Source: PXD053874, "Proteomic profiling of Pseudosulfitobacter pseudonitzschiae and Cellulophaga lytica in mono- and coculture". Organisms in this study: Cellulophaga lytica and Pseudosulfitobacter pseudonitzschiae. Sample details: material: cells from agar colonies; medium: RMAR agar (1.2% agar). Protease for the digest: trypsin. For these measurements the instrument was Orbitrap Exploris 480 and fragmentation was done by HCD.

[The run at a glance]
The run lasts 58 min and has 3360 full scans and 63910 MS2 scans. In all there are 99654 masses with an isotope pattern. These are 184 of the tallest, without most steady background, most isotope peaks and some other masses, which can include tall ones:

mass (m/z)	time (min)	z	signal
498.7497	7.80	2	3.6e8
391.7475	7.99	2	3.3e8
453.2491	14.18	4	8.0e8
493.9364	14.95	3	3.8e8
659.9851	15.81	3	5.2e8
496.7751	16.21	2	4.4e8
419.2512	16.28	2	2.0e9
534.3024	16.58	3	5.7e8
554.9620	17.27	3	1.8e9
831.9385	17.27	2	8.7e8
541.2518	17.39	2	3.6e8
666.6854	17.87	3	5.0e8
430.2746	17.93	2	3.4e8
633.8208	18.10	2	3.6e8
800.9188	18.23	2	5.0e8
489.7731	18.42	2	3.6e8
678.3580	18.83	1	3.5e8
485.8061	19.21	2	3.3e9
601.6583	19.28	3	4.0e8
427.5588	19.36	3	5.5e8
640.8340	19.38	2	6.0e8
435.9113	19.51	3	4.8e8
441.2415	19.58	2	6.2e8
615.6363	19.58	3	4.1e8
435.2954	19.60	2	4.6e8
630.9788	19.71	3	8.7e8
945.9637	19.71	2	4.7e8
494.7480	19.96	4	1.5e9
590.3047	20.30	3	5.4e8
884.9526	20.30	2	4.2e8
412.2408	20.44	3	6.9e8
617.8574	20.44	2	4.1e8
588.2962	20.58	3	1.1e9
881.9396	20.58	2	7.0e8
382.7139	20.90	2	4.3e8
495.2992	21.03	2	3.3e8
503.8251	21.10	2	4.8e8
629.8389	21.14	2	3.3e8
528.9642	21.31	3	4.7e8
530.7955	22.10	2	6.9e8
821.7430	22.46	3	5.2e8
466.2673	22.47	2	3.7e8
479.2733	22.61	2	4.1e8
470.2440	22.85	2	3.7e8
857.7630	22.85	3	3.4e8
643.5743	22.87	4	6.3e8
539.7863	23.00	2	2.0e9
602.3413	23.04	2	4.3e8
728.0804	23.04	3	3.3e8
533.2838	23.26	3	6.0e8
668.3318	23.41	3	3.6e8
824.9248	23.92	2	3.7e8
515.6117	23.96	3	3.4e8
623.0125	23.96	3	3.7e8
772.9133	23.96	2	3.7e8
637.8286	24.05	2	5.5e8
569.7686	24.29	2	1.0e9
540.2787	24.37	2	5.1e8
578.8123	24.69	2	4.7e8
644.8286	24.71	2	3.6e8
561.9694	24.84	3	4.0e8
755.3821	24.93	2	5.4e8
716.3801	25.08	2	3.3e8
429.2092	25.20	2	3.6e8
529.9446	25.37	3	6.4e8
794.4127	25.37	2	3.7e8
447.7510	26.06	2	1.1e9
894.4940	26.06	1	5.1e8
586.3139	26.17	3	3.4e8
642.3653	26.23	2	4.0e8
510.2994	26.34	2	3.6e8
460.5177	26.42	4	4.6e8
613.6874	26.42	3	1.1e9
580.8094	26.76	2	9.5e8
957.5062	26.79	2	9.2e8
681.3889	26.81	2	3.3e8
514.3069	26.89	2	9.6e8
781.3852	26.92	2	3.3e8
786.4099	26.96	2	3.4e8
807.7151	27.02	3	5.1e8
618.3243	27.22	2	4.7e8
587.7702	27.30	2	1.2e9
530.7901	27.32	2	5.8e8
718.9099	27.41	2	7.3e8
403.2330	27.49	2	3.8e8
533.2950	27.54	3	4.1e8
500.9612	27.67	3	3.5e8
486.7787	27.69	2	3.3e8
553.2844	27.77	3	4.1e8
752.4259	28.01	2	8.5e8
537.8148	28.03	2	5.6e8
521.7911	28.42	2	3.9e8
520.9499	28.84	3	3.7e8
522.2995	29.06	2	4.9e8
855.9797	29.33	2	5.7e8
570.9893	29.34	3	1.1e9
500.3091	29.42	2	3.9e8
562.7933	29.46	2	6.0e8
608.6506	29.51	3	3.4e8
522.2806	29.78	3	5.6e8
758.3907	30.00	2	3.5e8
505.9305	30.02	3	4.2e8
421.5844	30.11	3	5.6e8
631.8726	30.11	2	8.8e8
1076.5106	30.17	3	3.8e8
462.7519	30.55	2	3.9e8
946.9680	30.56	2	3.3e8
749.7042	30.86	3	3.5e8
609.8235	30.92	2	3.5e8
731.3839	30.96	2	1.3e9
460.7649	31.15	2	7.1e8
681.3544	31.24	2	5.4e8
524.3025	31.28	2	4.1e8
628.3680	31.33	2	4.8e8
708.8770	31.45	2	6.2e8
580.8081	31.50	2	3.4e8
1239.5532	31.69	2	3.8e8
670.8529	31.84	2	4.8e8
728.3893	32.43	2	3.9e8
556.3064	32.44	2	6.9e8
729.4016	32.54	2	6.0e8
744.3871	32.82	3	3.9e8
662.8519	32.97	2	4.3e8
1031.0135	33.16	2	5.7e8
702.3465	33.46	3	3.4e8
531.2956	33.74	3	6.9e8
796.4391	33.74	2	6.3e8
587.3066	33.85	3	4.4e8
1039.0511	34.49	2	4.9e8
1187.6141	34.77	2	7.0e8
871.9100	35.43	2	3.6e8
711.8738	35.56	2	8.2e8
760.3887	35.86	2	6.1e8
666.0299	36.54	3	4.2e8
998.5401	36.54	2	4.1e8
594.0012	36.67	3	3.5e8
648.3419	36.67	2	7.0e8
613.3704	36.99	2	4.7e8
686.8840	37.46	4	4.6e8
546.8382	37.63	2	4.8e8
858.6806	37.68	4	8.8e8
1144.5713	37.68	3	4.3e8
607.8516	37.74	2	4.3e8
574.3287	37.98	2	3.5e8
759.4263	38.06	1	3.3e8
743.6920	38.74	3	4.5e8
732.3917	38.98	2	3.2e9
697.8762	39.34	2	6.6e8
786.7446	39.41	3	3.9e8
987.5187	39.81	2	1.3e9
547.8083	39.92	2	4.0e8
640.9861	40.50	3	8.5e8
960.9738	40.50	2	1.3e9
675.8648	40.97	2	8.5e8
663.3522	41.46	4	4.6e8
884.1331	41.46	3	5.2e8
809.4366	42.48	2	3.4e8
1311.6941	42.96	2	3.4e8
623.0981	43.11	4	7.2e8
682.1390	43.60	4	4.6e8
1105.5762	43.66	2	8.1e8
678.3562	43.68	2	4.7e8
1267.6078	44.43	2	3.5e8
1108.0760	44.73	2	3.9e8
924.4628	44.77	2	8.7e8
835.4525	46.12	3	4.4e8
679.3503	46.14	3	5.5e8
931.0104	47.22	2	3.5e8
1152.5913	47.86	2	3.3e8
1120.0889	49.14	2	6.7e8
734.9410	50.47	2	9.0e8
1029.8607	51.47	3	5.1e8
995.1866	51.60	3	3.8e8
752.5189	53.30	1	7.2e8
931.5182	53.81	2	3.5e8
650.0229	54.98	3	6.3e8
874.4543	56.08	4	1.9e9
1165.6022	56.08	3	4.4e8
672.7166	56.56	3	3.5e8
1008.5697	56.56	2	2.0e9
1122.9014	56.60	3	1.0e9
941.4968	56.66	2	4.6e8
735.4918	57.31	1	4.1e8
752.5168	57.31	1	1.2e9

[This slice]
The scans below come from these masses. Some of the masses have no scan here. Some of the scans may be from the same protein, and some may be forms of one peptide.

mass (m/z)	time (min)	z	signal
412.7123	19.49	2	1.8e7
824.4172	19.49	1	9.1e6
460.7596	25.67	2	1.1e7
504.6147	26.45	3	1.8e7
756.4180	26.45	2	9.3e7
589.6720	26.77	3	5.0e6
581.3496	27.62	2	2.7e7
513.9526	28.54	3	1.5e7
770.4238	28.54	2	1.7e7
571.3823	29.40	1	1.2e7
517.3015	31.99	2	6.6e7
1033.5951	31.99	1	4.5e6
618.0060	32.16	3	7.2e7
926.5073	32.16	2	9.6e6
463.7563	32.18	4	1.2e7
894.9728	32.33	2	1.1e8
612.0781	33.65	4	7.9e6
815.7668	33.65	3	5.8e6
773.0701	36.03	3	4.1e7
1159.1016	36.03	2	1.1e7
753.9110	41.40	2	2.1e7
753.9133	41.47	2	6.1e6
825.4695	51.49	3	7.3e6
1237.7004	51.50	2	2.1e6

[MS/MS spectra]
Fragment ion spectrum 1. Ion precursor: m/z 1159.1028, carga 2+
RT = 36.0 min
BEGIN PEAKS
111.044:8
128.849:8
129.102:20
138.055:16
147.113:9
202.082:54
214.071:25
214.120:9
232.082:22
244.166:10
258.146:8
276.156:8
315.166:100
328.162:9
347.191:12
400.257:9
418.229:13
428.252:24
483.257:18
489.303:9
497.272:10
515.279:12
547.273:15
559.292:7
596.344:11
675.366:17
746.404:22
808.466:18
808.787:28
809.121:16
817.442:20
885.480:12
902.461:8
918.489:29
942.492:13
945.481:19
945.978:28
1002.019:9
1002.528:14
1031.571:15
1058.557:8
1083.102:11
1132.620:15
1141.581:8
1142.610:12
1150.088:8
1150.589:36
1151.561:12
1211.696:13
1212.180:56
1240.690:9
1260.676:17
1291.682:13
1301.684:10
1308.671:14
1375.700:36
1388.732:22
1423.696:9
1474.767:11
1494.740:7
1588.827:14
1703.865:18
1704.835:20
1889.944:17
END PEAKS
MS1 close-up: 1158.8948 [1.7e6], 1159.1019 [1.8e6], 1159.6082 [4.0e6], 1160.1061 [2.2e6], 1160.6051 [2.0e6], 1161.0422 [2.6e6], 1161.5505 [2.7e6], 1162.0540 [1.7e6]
Likeliest peptide: SNLISVDNVDQTLTAAKEAAEK 0.99
Fragment ions:
m/z 129.102: y1-18
m/z 147.113: y1
m/z 202.082: b2
m/z 214.120: int NV
m/z 258.146: y2-18
m/z 276.156: y2
m/z 315.166: b3
m/z 347.191: y3
m/z 400.257: a4
m/z 418.229: y4
m/z 428.252: b4
m/z 497.272: b5-18
m/z 515.279: b5
m/z 547.273: y5
m/z 596.344: b6-18
m/z 675.366: y6
m/z 746.404: y7
m/z 817.442: y8
m/z 918.489: y9
m/z 942.492: b9
m/z 945.481: y18^2
m/z 945.978: y18^2 iso1
m/z 1002.019: y19^2
m/z 1002.528: y19^2 iso1
m/z 1031.571: y10
m/z 1058.557: y20^2
m/z 1132.620: y11
m/z 1150.088: prec-18^2
m/z 1150.589: prec-17^2
m/z 1260.676: y12
m/z 1375.700: y13
m/z 1474.767: y14
m/z 1588.827: y15
m/z 1703.865: y16
m/z 1889.944: y18

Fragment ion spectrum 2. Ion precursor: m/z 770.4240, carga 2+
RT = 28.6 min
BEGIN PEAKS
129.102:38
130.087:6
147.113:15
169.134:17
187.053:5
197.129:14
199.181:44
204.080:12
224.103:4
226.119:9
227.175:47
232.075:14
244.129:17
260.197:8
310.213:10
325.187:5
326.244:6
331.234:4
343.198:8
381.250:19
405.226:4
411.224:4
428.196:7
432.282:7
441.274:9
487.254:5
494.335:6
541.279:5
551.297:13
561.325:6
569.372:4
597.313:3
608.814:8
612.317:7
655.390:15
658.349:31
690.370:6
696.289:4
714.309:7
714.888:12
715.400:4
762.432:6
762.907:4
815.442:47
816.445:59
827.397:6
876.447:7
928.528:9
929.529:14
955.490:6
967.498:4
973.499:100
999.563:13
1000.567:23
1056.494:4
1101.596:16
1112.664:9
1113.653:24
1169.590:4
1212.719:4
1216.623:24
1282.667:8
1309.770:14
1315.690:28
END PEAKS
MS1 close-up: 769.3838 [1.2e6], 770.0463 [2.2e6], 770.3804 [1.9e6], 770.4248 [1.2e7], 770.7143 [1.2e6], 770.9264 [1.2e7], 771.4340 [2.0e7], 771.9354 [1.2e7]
Likeliest peptide: GC[+71.0371]PVLAIPGHITYK 0.90
Fragment ions:
m/z 129.102: y1-18
m/z 130.087: y1-17
m/z 147.113: y1
m/z 204.080: a2
m/z 232.075: b2
m/z 411.224: y3
m/z 428.196: b4
m/z 541.279: b5
m/z 612.317: b6
m/z 815.442: y7
m/z 928.528: y8
m/z 999.563: y9

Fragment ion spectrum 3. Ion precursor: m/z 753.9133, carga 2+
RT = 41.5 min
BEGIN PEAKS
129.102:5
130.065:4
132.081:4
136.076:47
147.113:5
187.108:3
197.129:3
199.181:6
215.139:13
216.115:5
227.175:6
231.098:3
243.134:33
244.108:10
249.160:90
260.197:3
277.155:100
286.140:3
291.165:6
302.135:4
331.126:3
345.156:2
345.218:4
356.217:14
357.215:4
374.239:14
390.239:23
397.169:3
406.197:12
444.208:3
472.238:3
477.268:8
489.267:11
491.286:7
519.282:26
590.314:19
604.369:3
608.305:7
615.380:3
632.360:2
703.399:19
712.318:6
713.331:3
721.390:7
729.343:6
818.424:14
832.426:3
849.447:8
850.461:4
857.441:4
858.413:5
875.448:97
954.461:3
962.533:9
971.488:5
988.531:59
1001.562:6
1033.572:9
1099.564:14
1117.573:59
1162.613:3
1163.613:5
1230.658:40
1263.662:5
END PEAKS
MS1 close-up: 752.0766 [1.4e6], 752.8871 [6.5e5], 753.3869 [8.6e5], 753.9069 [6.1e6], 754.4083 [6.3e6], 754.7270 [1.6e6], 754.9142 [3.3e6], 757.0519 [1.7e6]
Likeliest peptide: YLIEIGDLTDNLK 0.90
Fragment ions:
m/z 129.102: y1-18
m/z 136.076: imm. Y
m/z 147.113: y1
m/z 197.129: int LT-18
m/z 199.181: int LI-28
m/z 215.139: int LT
m/z 227.175: int LI
m/z 243.134: int IE
m/z 249.160: a2
m/z 260.197: y2
m/z 277.155: b2
m/z 286.140: int IGD
m/z 331.126: int TDN
m/z 356.217: int LIE
m/z 357.215: y3-17
m/z 374.239: y3
m/z 390.239: b3
m/z 444.208: int LTDN
m/z 472.238: y4-17
m/z 489.267: y4
m/z 491.286: a4
m/z 519.282: b4
m/z 590.314: y5
m/z 604.369: a5
m/z 632.360: b5
m/z 703.399: y6
m/z 818.424: y7
m/z 857.441: y8-18
m/z 858.413: y8-17
m/z 875.448: y8
m/z 988.531: y9
m/z 1099.564: y10-18
m/z 1117.573: y10
m/z 1230.658: y11

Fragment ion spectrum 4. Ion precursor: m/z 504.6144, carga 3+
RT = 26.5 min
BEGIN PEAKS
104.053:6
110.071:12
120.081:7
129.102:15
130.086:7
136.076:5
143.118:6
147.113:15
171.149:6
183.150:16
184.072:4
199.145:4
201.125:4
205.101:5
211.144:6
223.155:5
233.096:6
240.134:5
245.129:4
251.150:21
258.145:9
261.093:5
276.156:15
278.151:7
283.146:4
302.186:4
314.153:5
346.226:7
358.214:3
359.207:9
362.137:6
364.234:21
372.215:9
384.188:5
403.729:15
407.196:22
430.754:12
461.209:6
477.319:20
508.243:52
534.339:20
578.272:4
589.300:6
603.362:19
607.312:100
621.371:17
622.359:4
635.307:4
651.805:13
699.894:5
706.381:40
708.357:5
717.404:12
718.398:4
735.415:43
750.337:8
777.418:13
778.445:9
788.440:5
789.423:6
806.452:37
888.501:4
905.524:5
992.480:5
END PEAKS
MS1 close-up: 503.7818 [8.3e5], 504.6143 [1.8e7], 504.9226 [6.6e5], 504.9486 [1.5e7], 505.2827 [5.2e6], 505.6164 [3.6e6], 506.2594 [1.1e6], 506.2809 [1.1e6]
Likeliest peptide: HLILGSNAVVTMEK 0.99
Fragment ions:
m/z 104.053: imm. M
m/z 110.071: imm. H
m/z 129.102: y1-18
m/z 130.086: y1-17
m/z 147.113: y1
m/z 171.149: int VV-28
m/z 199.145: int VV
m/z 201.125: int VT
m/z 205.101: int TM-28
m/z 223.155: a2
m/z 233.096: int TM
m/z 251.150: b2
m/z 258.145: y2-18
m/z 276.156: y2
m/z 302.186: b6-18^2
m/z 346.226: b3-18
m/z 359.207: b7-18^2
m/z 362.137: int TME
m/z 364.234: b3
m/z 403.729: b8^2
m/z 407.196: y3
m/z 461.209: int VTME
m/z 477.319: b4
m/z 508.243: y4
m/z 534.339: b5
m/z 589.300: y5-18
m/z 603.362: b6-18
m/z 607.312: y5
m/z 621.371: b6
m/z 706.381: y6
m/z 717.404: b7-18
m/z 735.415: b7
m/z 777.418: y7
m/z 788.440: b8-18
m/z 789.423: b8-17
m/z 806.452: b8
m/z 888.501: b9-17
m/z 905.524: b9

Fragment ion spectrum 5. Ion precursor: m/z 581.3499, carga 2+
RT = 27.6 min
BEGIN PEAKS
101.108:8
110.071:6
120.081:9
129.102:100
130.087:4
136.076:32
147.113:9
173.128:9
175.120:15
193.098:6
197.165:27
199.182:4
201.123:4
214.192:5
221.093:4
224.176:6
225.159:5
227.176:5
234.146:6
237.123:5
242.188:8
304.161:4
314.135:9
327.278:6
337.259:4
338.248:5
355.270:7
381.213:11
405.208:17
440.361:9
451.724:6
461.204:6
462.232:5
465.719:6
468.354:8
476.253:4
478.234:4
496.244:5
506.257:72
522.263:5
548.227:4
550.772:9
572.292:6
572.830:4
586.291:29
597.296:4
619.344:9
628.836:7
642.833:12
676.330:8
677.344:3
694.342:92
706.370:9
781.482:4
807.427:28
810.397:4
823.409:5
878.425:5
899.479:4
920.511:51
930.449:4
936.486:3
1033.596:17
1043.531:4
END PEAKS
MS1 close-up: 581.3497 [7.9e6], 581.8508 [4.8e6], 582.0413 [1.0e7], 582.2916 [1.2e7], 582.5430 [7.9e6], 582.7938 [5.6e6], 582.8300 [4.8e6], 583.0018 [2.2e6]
Likeliest peptide: KILLPTDFSK 0.99
Fragment ions:
m/z 101.108: a1
m/z 120.081: imm. F
m/z 129.102: y1-18
m/z 130.087: y1-17
m/z 147.113: y1
m/z 214.192: a2
m/z 224.176: b2-18
m/z 225.159: b2-17
m/z 234.146: y2
m/z 242.188: b2
m/z 314.135: int PTD
m/z 327.278: a3
m/z 337.259: b3-18
m/z 338.248: b3-17
m/z 355.270: b3
m/z 381.213: y3
m/z 440.361: a4
m/z 461.204: int PTDF
m/z 468.354: b4
m/z 478.234: y4-18
m/z 496.244: y4
m/z 572.830: prec-17^2
m/z 676.330: y6-18
m/z 694.342: y6
m/z 781.482: b7
m/z 807.427: y7
m/z 920.511: y8
m/z 1033.596: y9
Probable second peptide in the scan: GYKELDSHIGAIYGDSITTER (4+), giving y1 175.120, b2 221.093, y2 304.161, y3 405.208, y4 506.257, y5 619.344, y6 706.370, y8 878.425

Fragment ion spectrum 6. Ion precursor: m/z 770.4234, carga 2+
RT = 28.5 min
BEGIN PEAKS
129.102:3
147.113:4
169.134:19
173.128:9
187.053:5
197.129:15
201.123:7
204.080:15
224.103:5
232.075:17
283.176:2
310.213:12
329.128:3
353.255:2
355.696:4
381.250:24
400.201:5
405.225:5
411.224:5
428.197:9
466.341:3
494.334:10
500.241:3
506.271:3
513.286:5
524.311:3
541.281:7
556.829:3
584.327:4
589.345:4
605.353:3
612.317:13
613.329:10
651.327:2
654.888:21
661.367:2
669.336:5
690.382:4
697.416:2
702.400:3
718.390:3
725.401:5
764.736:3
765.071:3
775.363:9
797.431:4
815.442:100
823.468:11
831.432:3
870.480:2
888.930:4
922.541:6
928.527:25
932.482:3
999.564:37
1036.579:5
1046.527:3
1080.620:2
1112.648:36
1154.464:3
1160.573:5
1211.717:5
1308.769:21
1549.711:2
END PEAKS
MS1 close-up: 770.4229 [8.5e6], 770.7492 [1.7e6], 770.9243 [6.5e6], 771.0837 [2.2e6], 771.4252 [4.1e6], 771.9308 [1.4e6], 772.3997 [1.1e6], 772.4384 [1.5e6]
Same precursor as scan 2 and at about the same time. The peaks in common include that scan's b4, b5, b6, y1, y3, y7, y8 and y9.
Likeliest peptide: GC[+71.0371]PVLAIPGHITYK 0.90
Fragment ions:
m/z 129.102: y1-18
m/z 147.113: y1
m/z 169.134: int PV-28
m/z 197.129: int PV
m/z 204.080: a2
m/z 232.075: b2
m/z 310.213: int PVL
m/z 329.128: b3
m/z 381.250: int PVLA
m/z 400.201: a4
m/z 405.225: int IPGH
m/z 411.224: y3
m/z 428.197: b4
m/z 494.334: int PVLAI
m/z 506.271: int PGHIT
m/z 513.286: a5
m/z 524.311: y4
m/z 541.281: b5
m/z 556.829: y10^2
m/z 584.327: a6
m/z 612.317: b6
m/z 654.888: y12^2
m/z 661.367: y5
m/z 669.336: int PGHITY
m/z 718.390: y6
m/z 725.401: b7
m/z 797.431: y7-18
m/z 815.442: y7
m/z 928.527: y8
m/z 999.564: y9
m/z 1112.648: y10
m/z 1211.717: y11
m/z 1308.769: y12

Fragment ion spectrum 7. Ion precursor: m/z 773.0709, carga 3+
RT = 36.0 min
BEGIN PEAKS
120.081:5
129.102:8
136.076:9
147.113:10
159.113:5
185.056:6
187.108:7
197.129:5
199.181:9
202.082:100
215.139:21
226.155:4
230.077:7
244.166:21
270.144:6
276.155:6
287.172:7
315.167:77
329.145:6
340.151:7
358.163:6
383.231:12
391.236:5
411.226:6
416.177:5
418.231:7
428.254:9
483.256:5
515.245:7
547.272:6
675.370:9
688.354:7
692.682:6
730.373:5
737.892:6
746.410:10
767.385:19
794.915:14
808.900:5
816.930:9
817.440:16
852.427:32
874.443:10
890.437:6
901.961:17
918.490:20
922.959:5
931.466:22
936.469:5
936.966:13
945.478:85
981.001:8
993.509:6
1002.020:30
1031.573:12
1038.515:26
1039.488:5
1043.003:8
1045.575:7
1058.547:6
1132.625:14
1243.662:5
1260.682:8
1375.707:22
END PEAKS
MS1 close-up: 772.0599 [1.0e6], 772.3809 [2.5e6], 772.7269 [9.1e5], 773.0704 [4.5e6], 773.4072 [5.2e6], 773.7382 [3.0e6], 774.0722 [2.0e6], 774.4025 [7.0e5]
The same neutral mass as scan 1, in a different charge state and at about the same time. The peaks in common include that scan's y8, y9, y10, y11, y12, y13, y18^2 and y19^2.
Likeliest peptide: SNLISVDNVDQTLTAAKEAAEK 0.99
Fragment ions:
m/z 129.102: y1-18
m/z 147.113: y1
m/z 159.113: int SV-28
m/z 185.056: b2-17
m/z 187.108: int SV
m/z 197.129: int TL-18
m/z 202.082: b2
m/z 215.139: int TL
m/z 230.077: int DN
m/z 276.155: y2
m/z 287.172: a3
m/z 315.167: b3
m/z 329.145: int VDN
m/z 411.226: b4-17
m/z 416.177: int SVDN
m/z 418.231: y4
m/z 428.254: b4
m/z 547.272: y5
m/z 675.370: y6
m/z 688.354: y13^2
m/z 737.892: y14^2
m/z 746.410: y7
m/z 767.385: prec-17^3
m/z 794.915: y15^2
m/z 817.440: y8
m/z 852.427: y16^2
m/z 901.961: y17^2
m/z 918.490: y9
m/z 936.469: y18-18^2
m/z 936.966: y18-17^2
m/z 945.478: y18^2
m/z 993.509: y19-17^2
m/z 1002.020: y19^2
m/z 1031.573: y10
m/z 1132.625: y11
m/z 1243.662: y12-17
m/z 1260.682: y12
m/z 1375.707: y13

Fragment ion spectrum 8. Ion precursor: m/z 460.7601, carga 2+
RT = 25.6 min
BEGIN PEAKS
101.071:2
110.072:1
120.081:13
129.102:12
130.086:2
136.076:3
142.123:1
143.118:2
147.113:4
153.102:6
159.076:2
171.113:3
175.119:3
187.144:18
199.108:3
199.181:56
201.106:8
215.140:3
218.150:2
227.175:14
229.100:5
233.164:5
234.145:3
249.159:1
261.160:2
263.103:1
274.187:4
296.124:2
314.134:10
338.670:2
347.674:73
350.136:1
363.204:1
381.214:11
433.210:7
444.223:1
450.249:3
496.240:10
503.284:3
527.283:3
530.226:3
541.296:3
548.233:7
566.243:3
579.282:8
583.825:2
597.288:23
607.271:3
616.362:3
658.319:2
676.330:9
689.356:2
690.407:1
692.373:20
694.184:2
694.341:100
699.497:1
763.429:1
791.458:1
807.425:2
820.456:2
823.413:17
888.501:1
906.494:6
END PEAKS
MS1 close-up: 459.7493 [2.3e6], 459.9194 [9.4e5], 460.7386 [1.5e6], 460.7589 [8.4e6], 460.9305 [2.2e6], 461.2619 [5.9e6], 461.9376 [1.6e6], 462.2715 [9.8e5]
Compared with scan 5, the neutral mass is about 241.18 Da lighter. Shared peaks include scan 5's y1, y2, y3, y4, y6 and y7. Moved by the same mass: that scan's b4 to 227.175 (b2 here).
Likeliest peptide: LLPTDFSK 0.99
Fragment ions:
m/z 120.081: imm. F
m/z 129.102: y1-18
m/z 130.086: y1-17
m/z 147.113: y1
m/z 171.113: int PT-28
m/z 199.108: int PT
m/z 199.181: a2
m/z 227.175: b2
m/z 234.145: y2
m/z 263.103: int DF
m/z 296.124: int PTD-18
m/z 314.134: int PTD
m/z 338.670: y6-18^2
m/z 347.674: y6^2
m/z 350.136: int DFS
m/z 363.204: y3-18
m/z 381.214: y3
m/z 496.240: y4
m/z 548.233: int PTDFS
m/z 579.282: y5-18
m/z 597.288: y5
m/z 676.330: y6-18
m/z 694.341: y6
m/z 807.425: y7

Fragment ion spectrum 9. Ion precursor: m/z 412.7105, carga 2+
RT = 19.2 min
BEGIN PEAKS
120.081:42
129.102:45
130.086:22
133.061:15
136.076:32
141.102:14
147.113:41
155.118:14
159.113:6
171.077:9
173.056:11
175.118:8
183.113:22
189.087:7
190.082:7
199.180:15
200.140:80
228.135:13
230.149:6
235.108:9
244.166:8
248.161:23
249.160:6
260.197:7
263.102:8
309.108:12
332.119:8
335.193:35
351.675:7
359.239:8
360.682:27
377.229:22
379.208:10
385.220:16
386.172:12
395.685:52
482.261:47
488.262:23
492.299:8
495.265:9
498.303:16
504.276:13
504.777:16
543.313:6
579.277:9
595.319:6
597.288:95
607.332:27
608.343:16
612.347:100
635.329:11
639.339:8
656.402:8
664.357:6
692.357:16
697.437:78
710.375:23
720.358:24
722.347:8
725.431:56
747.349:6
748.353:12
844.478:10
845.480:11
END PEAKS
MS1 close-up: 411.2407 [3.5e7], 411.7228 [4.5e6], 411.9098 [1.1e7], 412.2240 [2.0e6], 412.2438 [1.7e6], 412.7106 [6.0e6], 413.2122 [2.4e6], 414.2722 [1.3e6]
Likeliest peptide: NLDFSTK 0.99
Fragment ions:
m/z 120.081: imm. F
m/z 129.102: y1-18
m/z 130.086: y1-17
m/z 147.113: y1
m/z 200.140: a2
m/z 228.135: b2
m/z 230.149: y2-18
m/z 248.161: y2
m/z 335.193: y3
m/z 482.261: y4
m/z 579.277: y5-18
m/z 597.288: y5
m/z 692.357: y6-18
m/z 710.375: y6

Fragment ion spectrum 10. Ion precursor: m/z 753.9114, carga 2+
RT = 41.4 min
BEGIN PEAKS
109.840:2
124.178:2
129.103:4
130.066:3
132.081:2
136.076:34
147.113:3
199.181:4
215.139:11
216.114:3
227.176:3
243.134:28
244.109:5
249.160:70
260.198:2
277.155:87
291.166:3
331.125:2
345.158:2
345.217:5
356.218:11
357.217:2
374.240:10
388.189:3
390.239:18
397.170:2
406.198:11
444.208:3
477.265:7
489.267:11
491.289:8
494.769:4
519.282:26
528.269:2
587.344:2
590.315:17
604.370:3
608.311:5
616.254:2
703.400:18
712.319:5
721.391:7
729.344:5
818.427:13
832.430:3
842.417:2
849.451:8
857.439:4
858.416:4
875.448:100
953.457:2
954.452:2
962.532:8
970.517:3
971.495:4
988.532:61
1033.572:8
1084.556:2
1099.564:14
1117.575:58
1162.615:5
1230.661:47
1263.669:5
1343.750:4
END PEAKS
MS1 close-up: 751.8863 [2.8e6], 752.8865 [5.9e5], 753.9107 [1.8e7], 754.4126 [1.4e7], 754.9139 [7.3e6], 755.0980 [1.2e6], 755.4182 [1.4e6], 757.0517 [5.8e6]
Same precursor as scan 3 and at about the same time. Recurring here: scan 3's y4, y5, y6, y7, y8, y9, y10 and y11.
Likeliest peptide: YLIEIGDLTDNLK 0.99
Fragment ions:
m/z 129.103: y1-18
m/z 136.076: imm. Y
m/z 147.113: y1
m/z 199.181: int LI-28
m/z 215.139: int LT
m/z 227.176: int LI
m/z 243.134: int IE
m/z 249.160: a2
m/z 260.198: y2
m/z 277.155: b2
m/z 331.125: int TDN
m/z 356.218: int LIE
m/z 357.217: y3-17
m/z 374.240: y3
m/z 390.239: b3
m/z 444.208: int LTDN
m/z 489.267: y4
m/z 491.289: a4
m/z 494.769: y9^2
m/z 519.282: b4
m/z 590.315: y5
m/z 703.400: y6
m/z 818.427: y7
m/z 857.439: y8-18
m/z 858.416: y8-17
m/z 875.448: y8
m/z 970.517: y9-18
m/z 988.532: y9
m/z 1099.564: y10-18
m/z 1117.575: y10
m/z 1230.661: y11
m/z 1343.750: y12

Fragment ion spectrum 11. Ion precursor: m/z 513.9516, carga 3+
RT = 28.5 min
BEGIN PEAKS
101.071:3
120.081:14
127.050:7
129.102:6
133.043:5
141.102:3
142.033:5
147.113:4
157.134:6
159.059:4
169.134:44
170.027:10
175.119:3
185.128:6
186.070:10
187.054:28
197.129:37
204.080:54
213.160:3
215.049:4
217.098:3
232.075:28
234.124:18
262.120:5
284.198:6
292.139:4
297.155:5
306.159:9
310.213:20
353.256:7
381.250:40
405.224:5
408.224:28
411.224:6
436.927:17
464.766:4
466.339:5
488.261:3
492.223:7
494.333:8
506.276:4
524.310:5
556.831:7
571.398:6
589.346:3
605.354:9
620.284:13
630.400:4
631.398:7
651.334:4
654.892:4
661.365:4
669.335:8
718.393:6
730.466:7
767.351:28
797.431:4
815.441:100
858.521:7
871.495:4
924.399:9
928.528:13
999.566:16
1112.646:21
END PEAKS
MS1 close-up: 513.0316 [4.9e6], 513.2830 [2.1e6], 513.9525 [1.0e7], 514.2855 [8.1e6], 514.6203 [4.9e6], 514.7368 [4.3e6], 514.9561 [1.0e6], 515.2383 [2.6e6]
Same neutral mass as scan 2, in a different charge state and at about the same time. Recurring here: that scan's b2, y1, y3, y7, y8 and y9.
Likeliest peptide: GC[+71.0371]PVLAIPGHITYK 0.90
Fragment ions:
m/z 129.102: y1-18
m/z 147.113: y1
m/z 204.080: a2
m/z 232.075: b2
m/z 284.198: int VLA
m/z 292.139: int PGH
m/z 310.213: int PVL
m/z 381.250: int PVLA
m/z 405.224: int IPGH
m/z 408.224: y7^2
m/z 411.224: y3
m/z 436.927: y12^3
m/z 464.766: y8^2
m/z 494.333: int PVLAI
m/z 506.276: int PGHIT
m/z 524.310: y4
m/z 556.831: y10^2
m/z 654.892: y12^2
m/z 661.365: y5
m/z 669.335: int PGHITY
m/z 718.393: y6
m/z 797.431: y7-18
m/z 815.441: y7
m/z 928.528: y8
m/z 999.566: y9
m/z 1112.646: y10

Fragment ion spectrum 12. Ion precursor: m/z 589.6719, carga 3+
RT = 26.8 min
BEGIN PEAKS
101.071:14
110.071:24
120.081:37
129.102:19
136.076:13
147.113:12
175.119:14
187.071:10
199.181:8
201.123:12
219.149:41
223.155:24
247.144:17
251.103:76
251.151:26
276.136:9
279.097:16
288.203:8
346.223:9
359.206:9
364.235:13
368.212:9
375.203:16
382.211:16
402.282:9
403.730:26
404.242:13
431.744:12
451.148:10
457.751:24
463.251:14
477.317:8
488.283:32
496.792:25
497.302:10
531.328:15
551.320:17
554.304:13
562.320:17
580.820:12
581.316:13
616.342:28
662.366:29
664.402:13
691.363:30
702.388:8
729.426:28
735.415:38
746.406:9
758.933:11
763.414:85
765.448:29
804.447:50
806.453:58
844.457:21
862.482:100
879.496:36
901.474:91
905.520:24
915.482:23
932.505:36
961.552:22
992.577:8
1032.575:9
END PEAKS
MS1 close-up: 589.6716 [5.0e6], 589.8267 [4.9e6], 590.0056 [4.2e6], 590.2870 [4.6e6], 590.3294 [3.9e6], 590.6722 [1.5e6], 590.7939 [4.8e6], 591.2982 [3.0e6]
Relative to scan 4, the neutral mass is about 255.17 Da heavier. The peaks in common include scan 4's b2, b3, b4, b7, b8, b8^2 and b9. Moved by the same mass: that scan's y1 to 402.282 (y3 here), y2 to 531.328 (y4 here), y3 to 662.366 (y5 here), y4 to 763.414 (y6 here), y5 to 862.482 (y7 here).
Likeliest peptide: HLILGSNAVVTMEKVR 0.99
Fragment ions:
m/z 110.071: imm. H
m/z 175.119: y1
m/z 201.123: int VT
m/z 223.155: a2
m/z 251.151: b2
m/z 346.223: b3-18
m/z 359.206: b7-18^2
m/z 364.235: b3
m/z 368.212: b7^2
m/z 382.211: y6^2
m/z 402.282: y3
m/z 403.730: b8^2
m/z 431.744: y7^2
m/z 477.317: b4
m/z 531.328: y4
m/z 662.366: y5
m/z 702.388: y13^2
m/z 735.415: b7
m/z 758.933: y14^2
m/z 763.414: y6
m/z 806.453: b8
m/z 862.482: y7
m/z 905.520: b9
m/z 961.552: y8
Probable second peptide in the scan: VFQLEVNTTK (2+), giving y1 147.113, b2 247.144, b3 375.203, y4 463.251, y5 562.320, y6 691.363, y7 804.447, y8 932.505

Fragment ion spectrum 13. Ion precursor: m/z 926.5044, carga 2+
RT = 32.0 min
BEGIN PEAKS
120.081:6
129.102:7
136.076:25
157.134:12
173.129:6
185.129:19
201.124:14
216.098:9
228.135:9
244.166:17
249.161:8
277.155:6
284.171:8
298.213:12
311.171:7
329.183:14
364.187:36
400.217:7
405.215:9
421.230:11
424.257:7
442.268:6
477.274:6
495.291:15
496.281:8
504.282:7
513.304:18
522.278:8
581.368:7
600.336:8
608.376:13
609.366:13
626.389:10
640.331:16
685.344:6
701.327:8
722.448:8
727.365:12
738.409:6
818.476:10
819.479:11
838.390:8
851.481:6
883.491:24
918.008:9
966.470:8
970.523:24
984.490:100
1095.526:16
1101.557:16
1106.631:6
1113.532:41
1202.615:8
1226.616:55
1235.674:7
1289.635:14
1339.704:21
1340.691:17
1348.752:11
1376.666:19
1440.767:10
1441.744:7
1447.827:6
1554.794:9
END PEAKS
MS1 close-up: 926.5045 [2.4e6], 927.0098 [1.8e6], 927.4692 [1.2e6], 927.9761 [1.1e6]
Likeliest peptide: ALLNTLLEPTTYTHHK 0.99
Fragment ions:
m/z 129.102: y1-18
m/z 136.076: imm. Y
m/z 157.134: a2
m/z 185.129: b2
m/z 216.098: int NT
m/z 228.135: int LN
m/z 284.171: y2
m/z 298.213: b3
m/z 311.171: int LNT-18
m/z 329.183: int LNT
m/z 421.230: y3
m/z 442.268: int LLNT
m/z 495.291: b5-18
m/z 496.281: b5-17
m/z 513.304: b5
m/z 522.278: y4
m/z 608.376: b6-18
m/z 609.366: b6-17
m/z 626.389: b6
m/z 685.344: y5
m/z 701.327: int PTTYTH
m/z 722.448: b7-17
m/z 851.481: b8-17
m/z 966.470: y8-18
m/z 984.490: y8
m/z 1095.526: y9-18
m/z 1113.532: y9
m/z 1226.616: y10
m/z 1339.704: y11
m/z 1554.794: y13
Probable second peptide in the scan: SIYLSSTMSPSVQLDPK (2+), giving b2 201.124, y2 244.166, b3 364.187, b4 477.274, y5 600.336, y8 883.491, y9 970.523, y10 1101.557, y11 1202.615, y12 1289.635, y13 1376.666

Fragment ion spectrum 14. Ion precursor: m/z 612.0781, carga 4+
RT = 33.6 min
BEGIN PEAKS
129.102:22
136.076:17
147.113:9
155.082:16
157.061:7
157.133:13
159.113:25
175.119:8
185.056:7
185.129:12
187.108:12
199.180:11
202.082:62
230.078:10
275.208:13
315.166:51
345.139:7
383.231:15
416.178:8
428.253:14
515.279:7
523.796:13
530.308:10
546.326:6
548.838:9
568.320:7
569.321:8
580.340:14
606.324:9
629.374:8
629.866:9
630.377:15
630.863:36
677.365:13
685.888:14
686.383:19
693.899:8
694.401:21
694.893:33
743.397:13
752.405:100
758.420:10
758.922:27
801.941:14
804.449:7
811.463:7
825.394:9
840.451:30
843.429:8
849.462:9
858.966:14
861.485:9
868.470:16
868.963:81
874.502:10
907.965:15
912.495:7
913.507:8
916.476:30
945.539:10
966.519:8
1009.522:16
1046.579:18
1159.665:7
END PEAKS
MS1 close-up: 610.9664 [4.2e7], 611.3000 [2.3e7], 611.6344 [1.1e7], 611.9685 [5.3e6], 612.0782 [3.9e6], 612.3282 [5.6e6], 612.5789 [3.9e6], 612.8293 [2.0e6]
Against scan 1, the neutral mass is about 128.09 Da heavier. Recurring here: scan 1's b2, b3, b4, b5 and y1. Moved by the same mass: that scan's y4 to 546.326 (y5 here), y7 to 874.502 (y8 here), y8 to 945.539 (y9 here), y9 to 1046.579 (y10 here), y10 to 1159.665 (y11 here).
Likeliest peptide: SNLISVDNVDQTLTAAKEAAEKK 0.99
Fragment ions:
m/z 129.102: y1-18
m/z 147.113: y1
m/z 159.113: int SV-28
m/z 185.056: b2-17
m/z 187.108: int SV
m/z 202.082: b2
m/z 230.078: int DN
m/z 275.208: y2
m/z 315.166: b3
m/z 345.139: int DQT
m/z 416.178: int SVDN
m/z 428.253: b4
m/z 515.279: b5
m/z 523.796: y10^2
m/z 546.326: y5
m/z 580.340: y11^2
m/z 630.863: y12^2
m/z 685.888: y13-18^2
m/z 686.383: y13-17^2
m/z 694.893: y13^2
m/z 743.397: y14-18^2
m/z 752.405: y14^2
m/z 801.941: y15^2
m/z 843.429: b8
m/z 858.966: y16^2
m/z 874.502: y8
m/z 907.965: y17-17^2
m/z 916.476: y17^2
m/z 945.539: y9
m/z 1009.522: y19^2
m/z 1046.579: y10
m/z 1159.665: y11

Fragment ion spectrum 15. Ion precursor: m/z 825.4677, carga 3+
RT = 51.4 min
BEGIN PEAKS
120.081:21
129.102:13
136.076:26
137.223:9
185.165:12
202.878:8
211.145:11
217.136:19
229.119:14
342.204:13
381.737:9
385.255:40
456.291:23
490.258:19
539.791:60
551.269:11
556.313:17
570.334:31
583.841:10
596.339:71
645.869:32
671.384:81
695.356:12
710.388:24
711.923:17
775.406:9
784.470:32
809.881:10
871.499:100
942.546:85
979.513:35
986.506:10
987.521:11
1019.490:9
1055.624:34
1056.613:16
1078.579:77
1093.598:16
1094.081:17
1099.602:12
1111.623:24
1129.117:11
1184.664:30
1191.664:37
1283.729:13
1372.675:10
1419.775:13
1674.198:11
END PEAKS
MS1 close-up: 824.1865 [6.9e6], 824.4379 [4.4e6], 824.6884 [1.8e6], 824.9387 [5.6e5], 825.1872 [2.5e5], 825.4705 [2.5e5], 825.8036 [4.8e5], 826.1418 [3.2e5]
Likeliest peptide: TTYTKAELAVLVEIASLTNAPIR 0.99
Fragment ions:
m/z 136.076: imm. Y
m/z 211.145: int PI
m/z 229.119: int VE
m/z 342.204: int LVE
m/z 385.255: y3
m/z 456.291: y4
m/z 490.258: b9^2
m/z 539.791: b10^2
m/z 570.334: y5
m/z 583.841: y11-18^2
m/z 596.339: b11^2
m/z 645.869: b12^2
m/z 671.384: y6
m/z 710.388: b13^2
m/z 784.470: y7
m/z 871.499: y8
m/z 942.546: y9
m/z 979.513: b9
m/z 1055.624: y10
m/z 1078.579: b10
m/z 1094.081: b21^2
m/z 1184.664: y11
m/z 1191.664: b11
m/z 1283.729: y12
m/z 1419.775: b13

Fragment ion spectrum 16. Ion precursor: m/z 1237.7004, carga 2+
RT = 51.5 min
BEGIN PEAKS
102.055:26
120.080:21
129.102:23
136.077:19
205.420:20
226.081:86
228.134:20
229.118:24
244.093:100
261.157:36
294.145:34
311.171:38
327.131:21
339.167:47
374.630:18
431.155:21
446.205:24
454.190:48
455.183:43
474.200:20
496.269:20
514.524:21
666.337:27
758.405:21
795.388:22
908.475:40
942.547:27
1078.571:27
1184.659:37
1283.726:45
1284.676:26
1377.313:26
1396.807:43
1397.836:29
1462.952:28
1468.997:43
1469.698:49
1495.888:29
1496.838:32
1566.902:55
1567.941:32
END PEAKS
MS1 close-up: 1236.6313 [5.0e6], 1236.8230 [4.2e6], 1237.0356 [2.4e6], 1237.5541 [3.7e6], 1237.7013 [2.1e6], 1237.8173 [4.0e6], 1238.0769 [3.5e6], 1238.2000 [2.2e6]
The same neutral mass as scan 15, at another charge and at about the same time. Shared peaks include that scan's b10, y9, y11 and y12.
Likeliest peptide: TTYTKAELAVLVEIASLTNAPIR 0.90
Fragment ions:
m/z 102.055: imm. E
m/z 136.077: imm. Y
m/z 666.337: b6
m/z 758.405: b14-17^2
m/z 795.388: b7
m/z 908.475: b8
m/z 942.547: y9
m/z 1078.571: b10
m/z 1184.659: y11
m/z 1283.726: y12
m/z 1396.807: y13
m/z 1495.888: y14
m/z 1566.902: y15

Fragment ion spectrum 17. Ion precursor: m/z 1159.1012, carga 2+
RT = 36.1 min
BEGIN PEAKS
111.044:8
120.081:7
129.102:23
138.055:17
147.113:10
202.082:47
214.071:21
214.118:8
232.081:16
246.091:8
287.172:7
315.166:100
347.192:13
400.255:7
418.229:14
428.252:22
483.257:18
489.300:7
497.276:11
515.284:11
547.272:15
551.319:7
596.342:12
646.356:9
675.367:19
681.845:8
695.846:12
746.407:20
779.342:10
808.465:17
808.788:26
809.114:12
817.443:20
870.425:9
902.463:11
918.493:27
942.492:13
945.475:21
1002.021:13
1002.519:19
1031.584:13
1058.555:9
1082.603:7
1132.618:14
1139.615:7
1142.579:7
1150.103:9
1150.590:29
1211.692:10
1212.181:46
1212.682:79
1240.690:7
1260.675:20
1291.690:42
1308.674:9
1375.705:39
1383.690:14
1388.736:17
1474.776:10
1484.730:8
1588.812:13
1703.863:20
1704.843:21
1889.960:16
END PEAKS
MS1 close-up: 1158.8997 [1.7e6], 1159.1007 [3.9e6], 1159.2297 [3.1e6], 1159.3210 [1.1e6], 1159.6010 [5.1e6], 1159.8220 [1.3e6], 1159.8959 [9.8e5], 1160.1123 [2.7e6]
Same neutral mass as scan 7, at another charge and at about the same time. Shared peaks include scan 7's y8, y9, y10, y11, y12, y13, y18^2 and y19^2.
Likeliest peptide: SNLISVDNVDQTLTAAKEAAEK 0.99
Fragment ions:
m/z 129.102: y1-18
m/z 147.113: y1
m/z 202.082: b2
m/z 214.118: int NV
m/z 287.172: a3
m/z 315.166: b3
m/z 347.192: y3
m/z 400.255: a4
m/z 418.229: y4
m/z 428.252: b4
m/z 497.276: b5-18
m/z 515.284: b5
m/z 547.272: y5
m/z 596.342: b6-18
m/z 675.367: y6
m/z 746.407: y7
m/z 817.443: y8
m/z 918.493: y9
m/z 942.492: b9
m/z 945.475: y18^2
m/z 1002.021: y19^2
m/z 1002.519: y19^2 iso1
m/z 1031.584: y10
m/z 1058.555: y20^2
m/z 1132.618: y11
m/z 1150.103: prec-18^2
m/z 1150.590: prec-17^2
m/z 1260.675: y12
m/z 1375.705: y13
m/z 1474.776: y14
m/z 1588.812: y15
m/z 1703.863: y16
m/z 1889.960: y18

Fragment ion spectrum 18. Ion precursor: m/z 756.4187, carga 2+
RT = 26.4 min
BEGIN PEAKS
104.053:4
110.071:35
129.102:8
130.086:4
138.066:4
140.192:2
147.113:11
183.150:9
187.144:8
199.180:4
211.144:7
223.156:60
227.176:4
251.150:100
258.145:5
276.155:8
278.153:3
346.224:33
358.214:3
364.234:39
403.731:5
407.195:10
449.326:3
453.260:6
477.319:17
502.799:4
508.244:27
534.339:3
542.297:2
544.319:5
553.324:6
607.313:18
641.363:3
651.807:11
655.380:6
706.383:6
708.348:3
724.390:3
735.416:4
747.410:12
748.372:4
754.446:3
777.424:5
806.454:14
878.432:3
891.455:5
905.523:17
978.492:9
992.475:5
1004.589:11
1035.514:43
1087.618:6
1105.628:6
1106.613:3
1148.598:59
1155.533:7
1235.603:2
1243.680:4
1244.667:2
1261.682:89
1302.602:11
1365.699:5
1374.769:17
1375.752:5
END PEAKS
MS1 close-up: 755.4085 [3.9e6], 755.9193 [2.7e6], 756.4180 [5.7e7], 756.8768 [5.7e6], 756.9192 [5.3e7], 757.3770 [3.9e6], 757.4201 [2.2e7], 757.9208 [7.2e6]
The same neutral mass as scan 4, at another charge and at about the same time. The peaks in common include scan 4's b9, y1, y2, y3, y4, y5, y6 and y7.
Likeliest peptide: HLILGSNAVVTMEK 0.99
Fragment ions:
m/z 104.053: imm. M
m/z 110.071: imm. H
m/z 129.102: y1-18
m/z 130.086: y1-17
m/z 147.113: y1
m/z 199.180: int LI-28
m/z 223.156: a2
m/z 227.176: int LI
m/z 251.150: b2
m/z 258.145: y2-18
m/z 276.155: y2
m/z 346.224: b3-18
m/z 364.234: b3
m/z 403.731: b8^2
m/z 407.195: y3
m/z 449.326: a4
m/z 453.260: b9^2
m/z 477.319: b4
m/z 502.799: b10^2
m/z 508.244: y4
m/z 534.339: b5
m/z 544.319: b11-18^2
m/z 553.324: b11^2
m/z 607.313: y5
m/z 706.383: y6
m/z 735.416: b7
m/z 747.410: prec-18^2
m/z 777.424: y7
m/z 806.454: b8
m/z 891.455: y8
m/z 905.523: b9
m/z 978.492: y9
m/z 1004.589: b10
m/z 1035.514: y10
m/z 1087.618: b11-18
m/z 1105.628: b11
m/z 1148.598: y11
m/z 1243.680: y12-18
m/z 1244.667: y12-17
m/z 1261.682: y12
m/z 1374.769: y13

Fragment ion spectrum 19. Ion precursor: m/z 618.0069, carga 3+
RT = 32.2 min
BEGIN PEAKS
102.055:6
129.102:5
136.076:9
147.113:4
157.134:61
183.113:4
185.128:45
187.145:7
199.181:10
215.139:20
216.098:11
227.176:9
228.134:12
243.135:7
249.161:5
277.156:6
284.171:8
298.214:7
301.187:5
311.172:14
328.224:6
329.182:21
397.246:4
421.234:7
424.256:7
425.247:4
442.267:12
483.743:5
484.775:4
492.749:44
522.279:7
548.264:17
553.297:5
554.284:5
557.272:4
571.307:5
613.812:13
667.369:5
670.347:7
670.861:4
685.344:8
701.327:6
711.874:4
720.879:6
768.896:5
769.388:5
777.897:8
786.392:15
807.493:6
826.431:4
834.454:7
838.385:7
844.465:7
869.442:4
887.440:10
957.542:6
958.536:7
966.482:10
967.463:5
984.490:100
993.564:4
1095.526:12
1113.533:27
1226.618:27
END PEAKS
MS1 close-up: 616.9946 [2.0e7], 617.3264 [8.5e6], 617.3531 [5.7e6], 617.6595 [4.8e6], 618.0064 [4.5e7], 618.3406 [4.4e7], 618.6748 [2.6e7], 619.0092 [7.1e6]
Same neutral mass as scan 13, at another charge and at about the same time. Shared peaks include scan 13's b3, y2, y3, y4, y5, y8, y9 and y10.
Likeliest peptide: ALLNTLLEPTTYTHHK 0.99
Fragment ions:
m/z 102.055: imm. E
m/z 129.102: y1-18
m/z 136.076: imm. Y
m/z 147.113: y1
m/z 157.134: a2
m/z 185.128: b2
m/z 187.145: int TL-28
m/z 199.181: int LL-28
m/z 215.139: int TL
m/z 216.098: int NT
m/z 227.176: int LL
m/z 228.134: int LN
m/z 243.135: int LE
m/z 284.171: y2
m/z 298.214: b3
m/z 311.172: int LNT-18
m/z 328.224: int TLL
m/z 329.182: int LNT
m/z 421.234: y3
m/z 442.267: int LLNT
m/z 483.743: y8-18^2
m/z 492.749: y8^2
m/z 522.279: y4
m/z 548.264: y9-18^2
m/z 557.272: y9^2
m/z 613.812: y10^2
m/z 685.344: y5
m/z 701.327: int PTTYTH
m/z 711.874: y12-18^2
m/z 720.879: y12^2
m/z 768.896: y13-18^2
m/z 769.388: y13-17^2
m/z 777.897: y13^2
m/z 786.392: y6
m/z 887.440: y7
m/z 966.482: y8-18
m/z 967.463: y8-17
m/z 984.490: y8
m/z 1095.526: y9-18
m/z 1113.533: y9
m/z 1226.618: y10

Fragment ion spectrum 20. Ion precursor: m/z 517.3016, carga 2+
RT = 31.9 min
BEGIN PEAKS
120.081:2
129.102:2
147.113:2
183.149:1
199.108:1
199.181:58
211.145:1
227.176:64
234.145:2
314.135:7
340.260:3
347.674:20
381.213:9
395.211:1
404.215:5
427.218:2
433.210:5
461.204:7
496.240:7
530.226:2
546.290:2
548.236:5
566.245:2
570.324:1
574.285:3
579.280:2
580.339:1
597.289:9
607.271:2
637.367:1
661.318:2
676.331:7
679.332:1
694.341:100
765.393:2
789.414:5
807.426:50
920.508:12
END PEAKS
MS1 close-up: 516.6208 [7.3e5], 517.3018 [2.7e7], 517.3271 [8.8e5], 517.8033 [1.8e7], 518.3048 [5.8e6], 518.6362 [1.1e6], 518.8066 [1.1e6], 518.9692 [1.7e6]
Compared with scan 8, this peptide measures about 113.08 Da heavier. Shared peaks include scan 8's y1, y2, y3, y4, y5, y6, y6^2 and y7.
Likeliest peptide: ILLPTDFSK 0.99
Fragment ions:
m/z 120.081: imm. F
m/z 129.102: y1-18
m/z 147.113: y1
m/z 183.149: int LP-28
m/z 199.108: int PT
m/z 199.181: a2
m/z 211.145: int LP
m/z 227.176: b2
m/z 234.145: y2
m/z 314.135: int PTD
m/z 340.260: b3
m/z 347.674: y6^2
m/z 381.213: y3
m/z 395.211: y7-18^2
m/z 404.215: y7^2
m/z 427.218: int LPTD
m/z 461.204: int PTDF
m/z 496.240: y4
m/z 548.236: int PTDFS
m/z 579.280: y5-18
m/z 597.289: y5
m/z 676.331: y6-18
m/z 694.341: y6
m/z 789.414: y7-18
m/z 807.426: y7
m/z 920.508: y8

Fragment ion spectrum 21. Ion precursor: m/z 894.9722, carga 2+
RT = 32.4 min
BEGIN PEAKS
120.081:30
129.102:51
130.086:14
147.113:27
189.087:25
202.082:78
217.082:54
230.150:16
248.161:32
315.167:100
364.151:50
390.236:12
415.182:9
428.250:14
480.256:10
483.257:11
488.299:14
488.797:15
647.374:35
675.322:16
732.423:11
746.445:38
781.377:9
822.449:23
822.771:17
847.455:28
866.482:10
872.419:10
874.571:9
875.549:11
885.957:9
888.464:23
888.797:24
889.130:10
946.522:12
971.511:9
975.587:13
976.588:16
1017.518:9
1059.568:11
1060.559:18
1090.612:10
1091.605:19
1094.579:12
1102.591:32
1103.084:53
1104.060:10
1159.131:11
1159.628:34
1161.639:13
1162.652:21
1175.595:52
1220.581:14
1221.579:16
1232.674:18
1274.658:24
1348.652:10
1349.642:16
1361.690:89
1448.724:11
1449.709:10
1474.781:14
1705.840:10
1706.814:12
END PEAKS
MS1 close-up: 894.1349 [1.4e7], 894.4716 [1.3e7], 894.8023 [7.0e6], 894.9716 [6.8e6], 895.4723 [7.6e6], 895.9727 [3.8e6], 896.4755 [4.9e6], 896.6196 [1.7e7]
Against scan 17, this peptide measures about 528.26 Da lighter. The peaks in common include that scan's b2, b3, b4 and y1. Moved by the same mass: scan 17's y9 to 390.236 (y4 here), y12 to 732.423 (y7 here), y13 to 847.455 (y8 here), y14 to 946.522 (y9 here), y15 to 1060.559 (y10 here).
Likeliest peptide: SNLISVDNVDQTLTAAK 0.99
Fragment ions:
m/z 129.102: y1-18
m/z 130.086: y1-17
m/z 147.113: y1
m/z 202.082: b2
m/z 315.167: b3
m/z 390.236: y4
m/z 428.250: b4
m/z 732.423: y7
m/z 847.455: y8
m/z 885.957: prec-18^2
m/z 946.522: y9
m/z 1060.559: y10
m/z 1175.595: y11
m/z 1274.658: y12
m/z 1361.690: y13
m/z 1474.781: y14

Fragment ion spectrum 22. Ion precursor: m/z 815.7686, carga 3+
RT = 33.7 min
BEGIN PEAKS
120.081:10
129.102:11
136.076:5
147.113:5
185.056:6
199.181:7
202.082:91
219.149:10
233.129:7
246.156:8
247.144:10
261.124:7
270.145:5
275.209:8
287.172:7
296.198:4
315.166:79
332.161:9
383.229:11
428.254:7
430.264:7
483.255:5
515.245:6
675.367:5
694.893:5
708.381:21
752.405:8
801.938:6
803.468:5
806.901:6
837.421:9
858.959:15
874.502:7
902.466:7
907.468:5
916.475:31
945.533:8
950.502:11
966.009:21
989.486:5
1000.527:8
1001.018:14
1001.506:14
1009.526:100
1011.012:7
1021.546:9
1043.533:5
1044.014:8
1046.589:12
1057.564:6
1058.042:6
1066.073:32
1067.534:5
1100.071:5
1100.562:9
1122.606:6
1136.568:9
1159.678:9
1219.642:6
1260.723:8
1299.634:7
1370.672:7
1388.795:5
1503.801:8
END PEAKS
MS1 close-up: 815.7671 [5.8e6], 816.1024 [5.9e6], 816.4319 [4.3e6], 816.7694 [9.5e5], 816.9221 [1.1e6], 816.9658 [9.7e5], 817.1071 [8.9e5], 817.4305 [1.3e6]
The same neutral mass as scan 14, at another charge and at about the same time. Shared peaks include scan 14's y10, y11, y13^2, y14^2, y15^2, y16^2, y17^2 and y19^2.
Likeliest peptide: SNLISVDNVDQTLTAAKEAAEKK 0.99
Fragment ions:
m/z 129.102: y1-18
m/z 147.113: y1
m/z 185.056: b2-17
m/z 202.082: b2
m/z 275.209: y2
m/z 287.172: a3
m/z 315.166: b3
m/z 428.254: b4
m/z 675.367: y6
m/z 694.893: y13^2
m/z 752.405: y14^2
m/z 801.938: y15^2
m/z 803.468: y7
m/z 858.959: y16^2
m/z 874.502: y8
m/z 907.468: y17-18^2
m/z 916.475: y17^2
m/z 945.533: y9
m/z 950.502: b18^2
m/z 966.009: y18^2
m/z 1000.527: y19-18^2
m/z 1001.018: y19-17^2
m/z 1009.526: y19^2
m/z 1046.589: y10
m/z 1057.564: y20-17^2
m/z 1066.073: y20^2
m/z 1122.606: y21^2
m/z 1159.678: y11
m/z 1260.723: y12
m/z 1388.795: y13
m/z 1503.801: y14

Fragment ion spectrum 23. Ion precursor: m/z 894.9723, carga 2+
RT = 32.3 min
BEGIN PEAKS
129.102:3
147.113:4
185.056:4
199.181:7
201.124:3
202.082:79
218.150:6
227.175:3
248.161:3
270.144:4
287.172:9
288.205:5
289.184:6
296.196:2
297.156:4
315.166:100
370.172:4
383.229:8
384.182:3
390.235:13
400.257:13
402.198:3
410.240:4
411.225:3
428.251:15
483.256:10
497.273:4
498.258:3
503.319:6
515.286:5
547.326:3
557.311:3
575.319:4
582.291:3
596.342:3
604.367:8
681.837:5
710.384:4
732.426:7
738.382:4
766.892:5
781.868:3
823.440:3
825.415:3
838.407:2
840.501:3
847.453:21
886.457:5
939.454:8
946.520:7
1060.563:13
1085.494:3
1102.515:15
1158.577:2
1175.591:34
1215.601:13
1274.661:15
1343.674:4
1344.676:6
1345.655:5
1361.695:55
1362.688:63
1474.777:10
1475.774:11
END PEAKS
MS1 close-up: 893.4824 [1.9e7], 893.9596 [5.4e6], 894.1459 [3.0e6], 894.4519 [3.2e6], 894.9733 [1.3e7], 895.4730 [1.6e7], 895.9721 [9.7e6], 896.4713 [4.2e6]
The same precursor as scan 21 and at about the same time. The peaks in common include that scan's y7, y8, y9, y10, y11, y12, y13 and y14.
Likeliest peptide: SNLISVDNVDQTLTAAK 0.99
Fragment ions:
m/z 129.102: y1-18
m/z 147.113: y1
m/z 185.056: b2-17
m/z 199.181: int LI-28
m/z 201.124: y2-17
m/z 202.082: b2
m/z 218.150: y2
m/z 227.175: int LI
m/z 287.172: a3
m/z 289.184: y3
m/z 297.156: b3-18
m/z 315.166: b3
m/z 390.235: y4
m/z 400.257: a4
m/z 410.240: b4-18
m/z 411.225: b4-17
m/z 428.251: b4
m/z 497.273: b5-18
m/z 498.258: b5-17
m/z 503.319: y5
m/z 515.286: b5
m/z 596.342: b6-18
m/z 604.367: y6
m/z 732.426: y7
m/z 825.415: b8-18
m/z 847.453: y8
m/z 886.457: prec-17^2
m/z 946.520: y9
m/z 1060.563: y10
m/z 1175.591: y11
m/z 1274.661: y12
m/z 1343.674: y13-18
m/z 1344.676: y13-17
m/z 1361.695: y13
m/z 1362.688: y13 iso1
m/z 1474.777: y14
m/z 1475.774: y14 iso1

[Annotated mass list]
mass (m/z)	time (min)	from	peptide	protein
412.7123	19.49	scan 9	NLDFSTK	UspA domain-containing protein (F0RDD2)
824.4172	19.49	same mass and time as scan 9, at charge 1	NLDFSTK	UspA domain-containing protein (F0RDD2)
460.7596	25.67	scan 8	LLPTDFSK	UspA domain-containing protein (F0RDD2)
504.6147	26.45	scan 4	HLILGSNAVVTMEK	UspA domain-containing protein (F0RDD2)
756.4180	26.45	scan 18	HLILGSNAVVTMEK	UspA domain-containing protein (F0RDD2)
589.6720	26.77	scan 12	HLILGSNAVVTMEKVR	UspA domain-containing protein (F0RDD2)
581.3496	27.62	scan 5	KILLPTDFSK	UspA domain-containing protein (F0RDD2)
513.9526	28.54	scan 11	GC[+71.0371]PVLAIPGHITYK	UspA domain-containing protein (F0RDD2)
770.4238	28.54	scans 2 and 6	GC[+71.0371]PVLAIPGHITYK	UspA domain-containing protein (F0RDD2)
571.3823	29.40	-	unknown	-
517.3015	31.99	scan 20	ILLPTDFSK	UspA domain-containing protein (F0RDD2)
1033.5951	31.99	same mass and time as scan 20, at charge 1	ILLPTDFSK	UspA domain-containing protein (F0RDD2)
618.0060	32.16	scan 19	ALLNTLLEPTTYTHHK	UspA domain-containing protein (F0RDD2)
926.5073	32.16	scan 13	ALLNTLLEPTTYTHHK	UspA domain-containing protein (F0RDD2)
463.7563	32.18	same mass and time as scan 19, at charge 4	ALLNTLLEPTTYTHHK	UspA domain-containing protein (F0RDD2)
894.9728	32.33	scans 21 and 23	SNLISVDNVDQTLTAAK	UspA domain-containing protein (F0RDD2)
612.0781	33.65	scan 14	SNLISVDNVDQTLTAAKEAAEKK	UspA domain-containing protein (F0RDD2)
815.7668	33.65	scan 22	SNLISVDNVDQTLTAAKEAAEKK	UspA domain-containing protein (F0RDD2)
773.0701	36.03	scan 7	SNLISVDNVDQTLTAAKEAAEK	UspA domain-containing protein (F0RDD2)
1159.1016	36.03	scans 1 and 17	SNLISVDNVDQTLTAAKEAAEK	UspA domain-containing protein (F0RDD2)
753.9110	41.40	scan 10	YLIEIGDLTDNLK	UspA domain-containing protein (F0RDD2)
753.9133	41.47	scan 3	YLIEIGDLTDNLK	UspA domain-containing protein (F0RDD2)
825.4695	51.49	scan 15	TTYTKAELAVLVEIASLTNAPIR	UspA domain-containing protein (F0RDD2)
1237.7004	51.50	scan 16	TTYTKAELAVLVEIASLTNAPIR	UspA domain-containing protein (F0RDD2)

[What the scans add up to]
- Scans 1, 2, 3, 4, 5, 6, 7, 8, 9, 10, 11, 12, 13, 14, 15, 16, 17, 18, 19, 20, 21, 22 and 23: 13 peptides of UspA domain-containing protein (Celly_3057, F0RDD2). These scans cover residues 4-13, 47-69, 90-102, 125-154, 167-189, 196-202 and 208-223 of its 283 residues.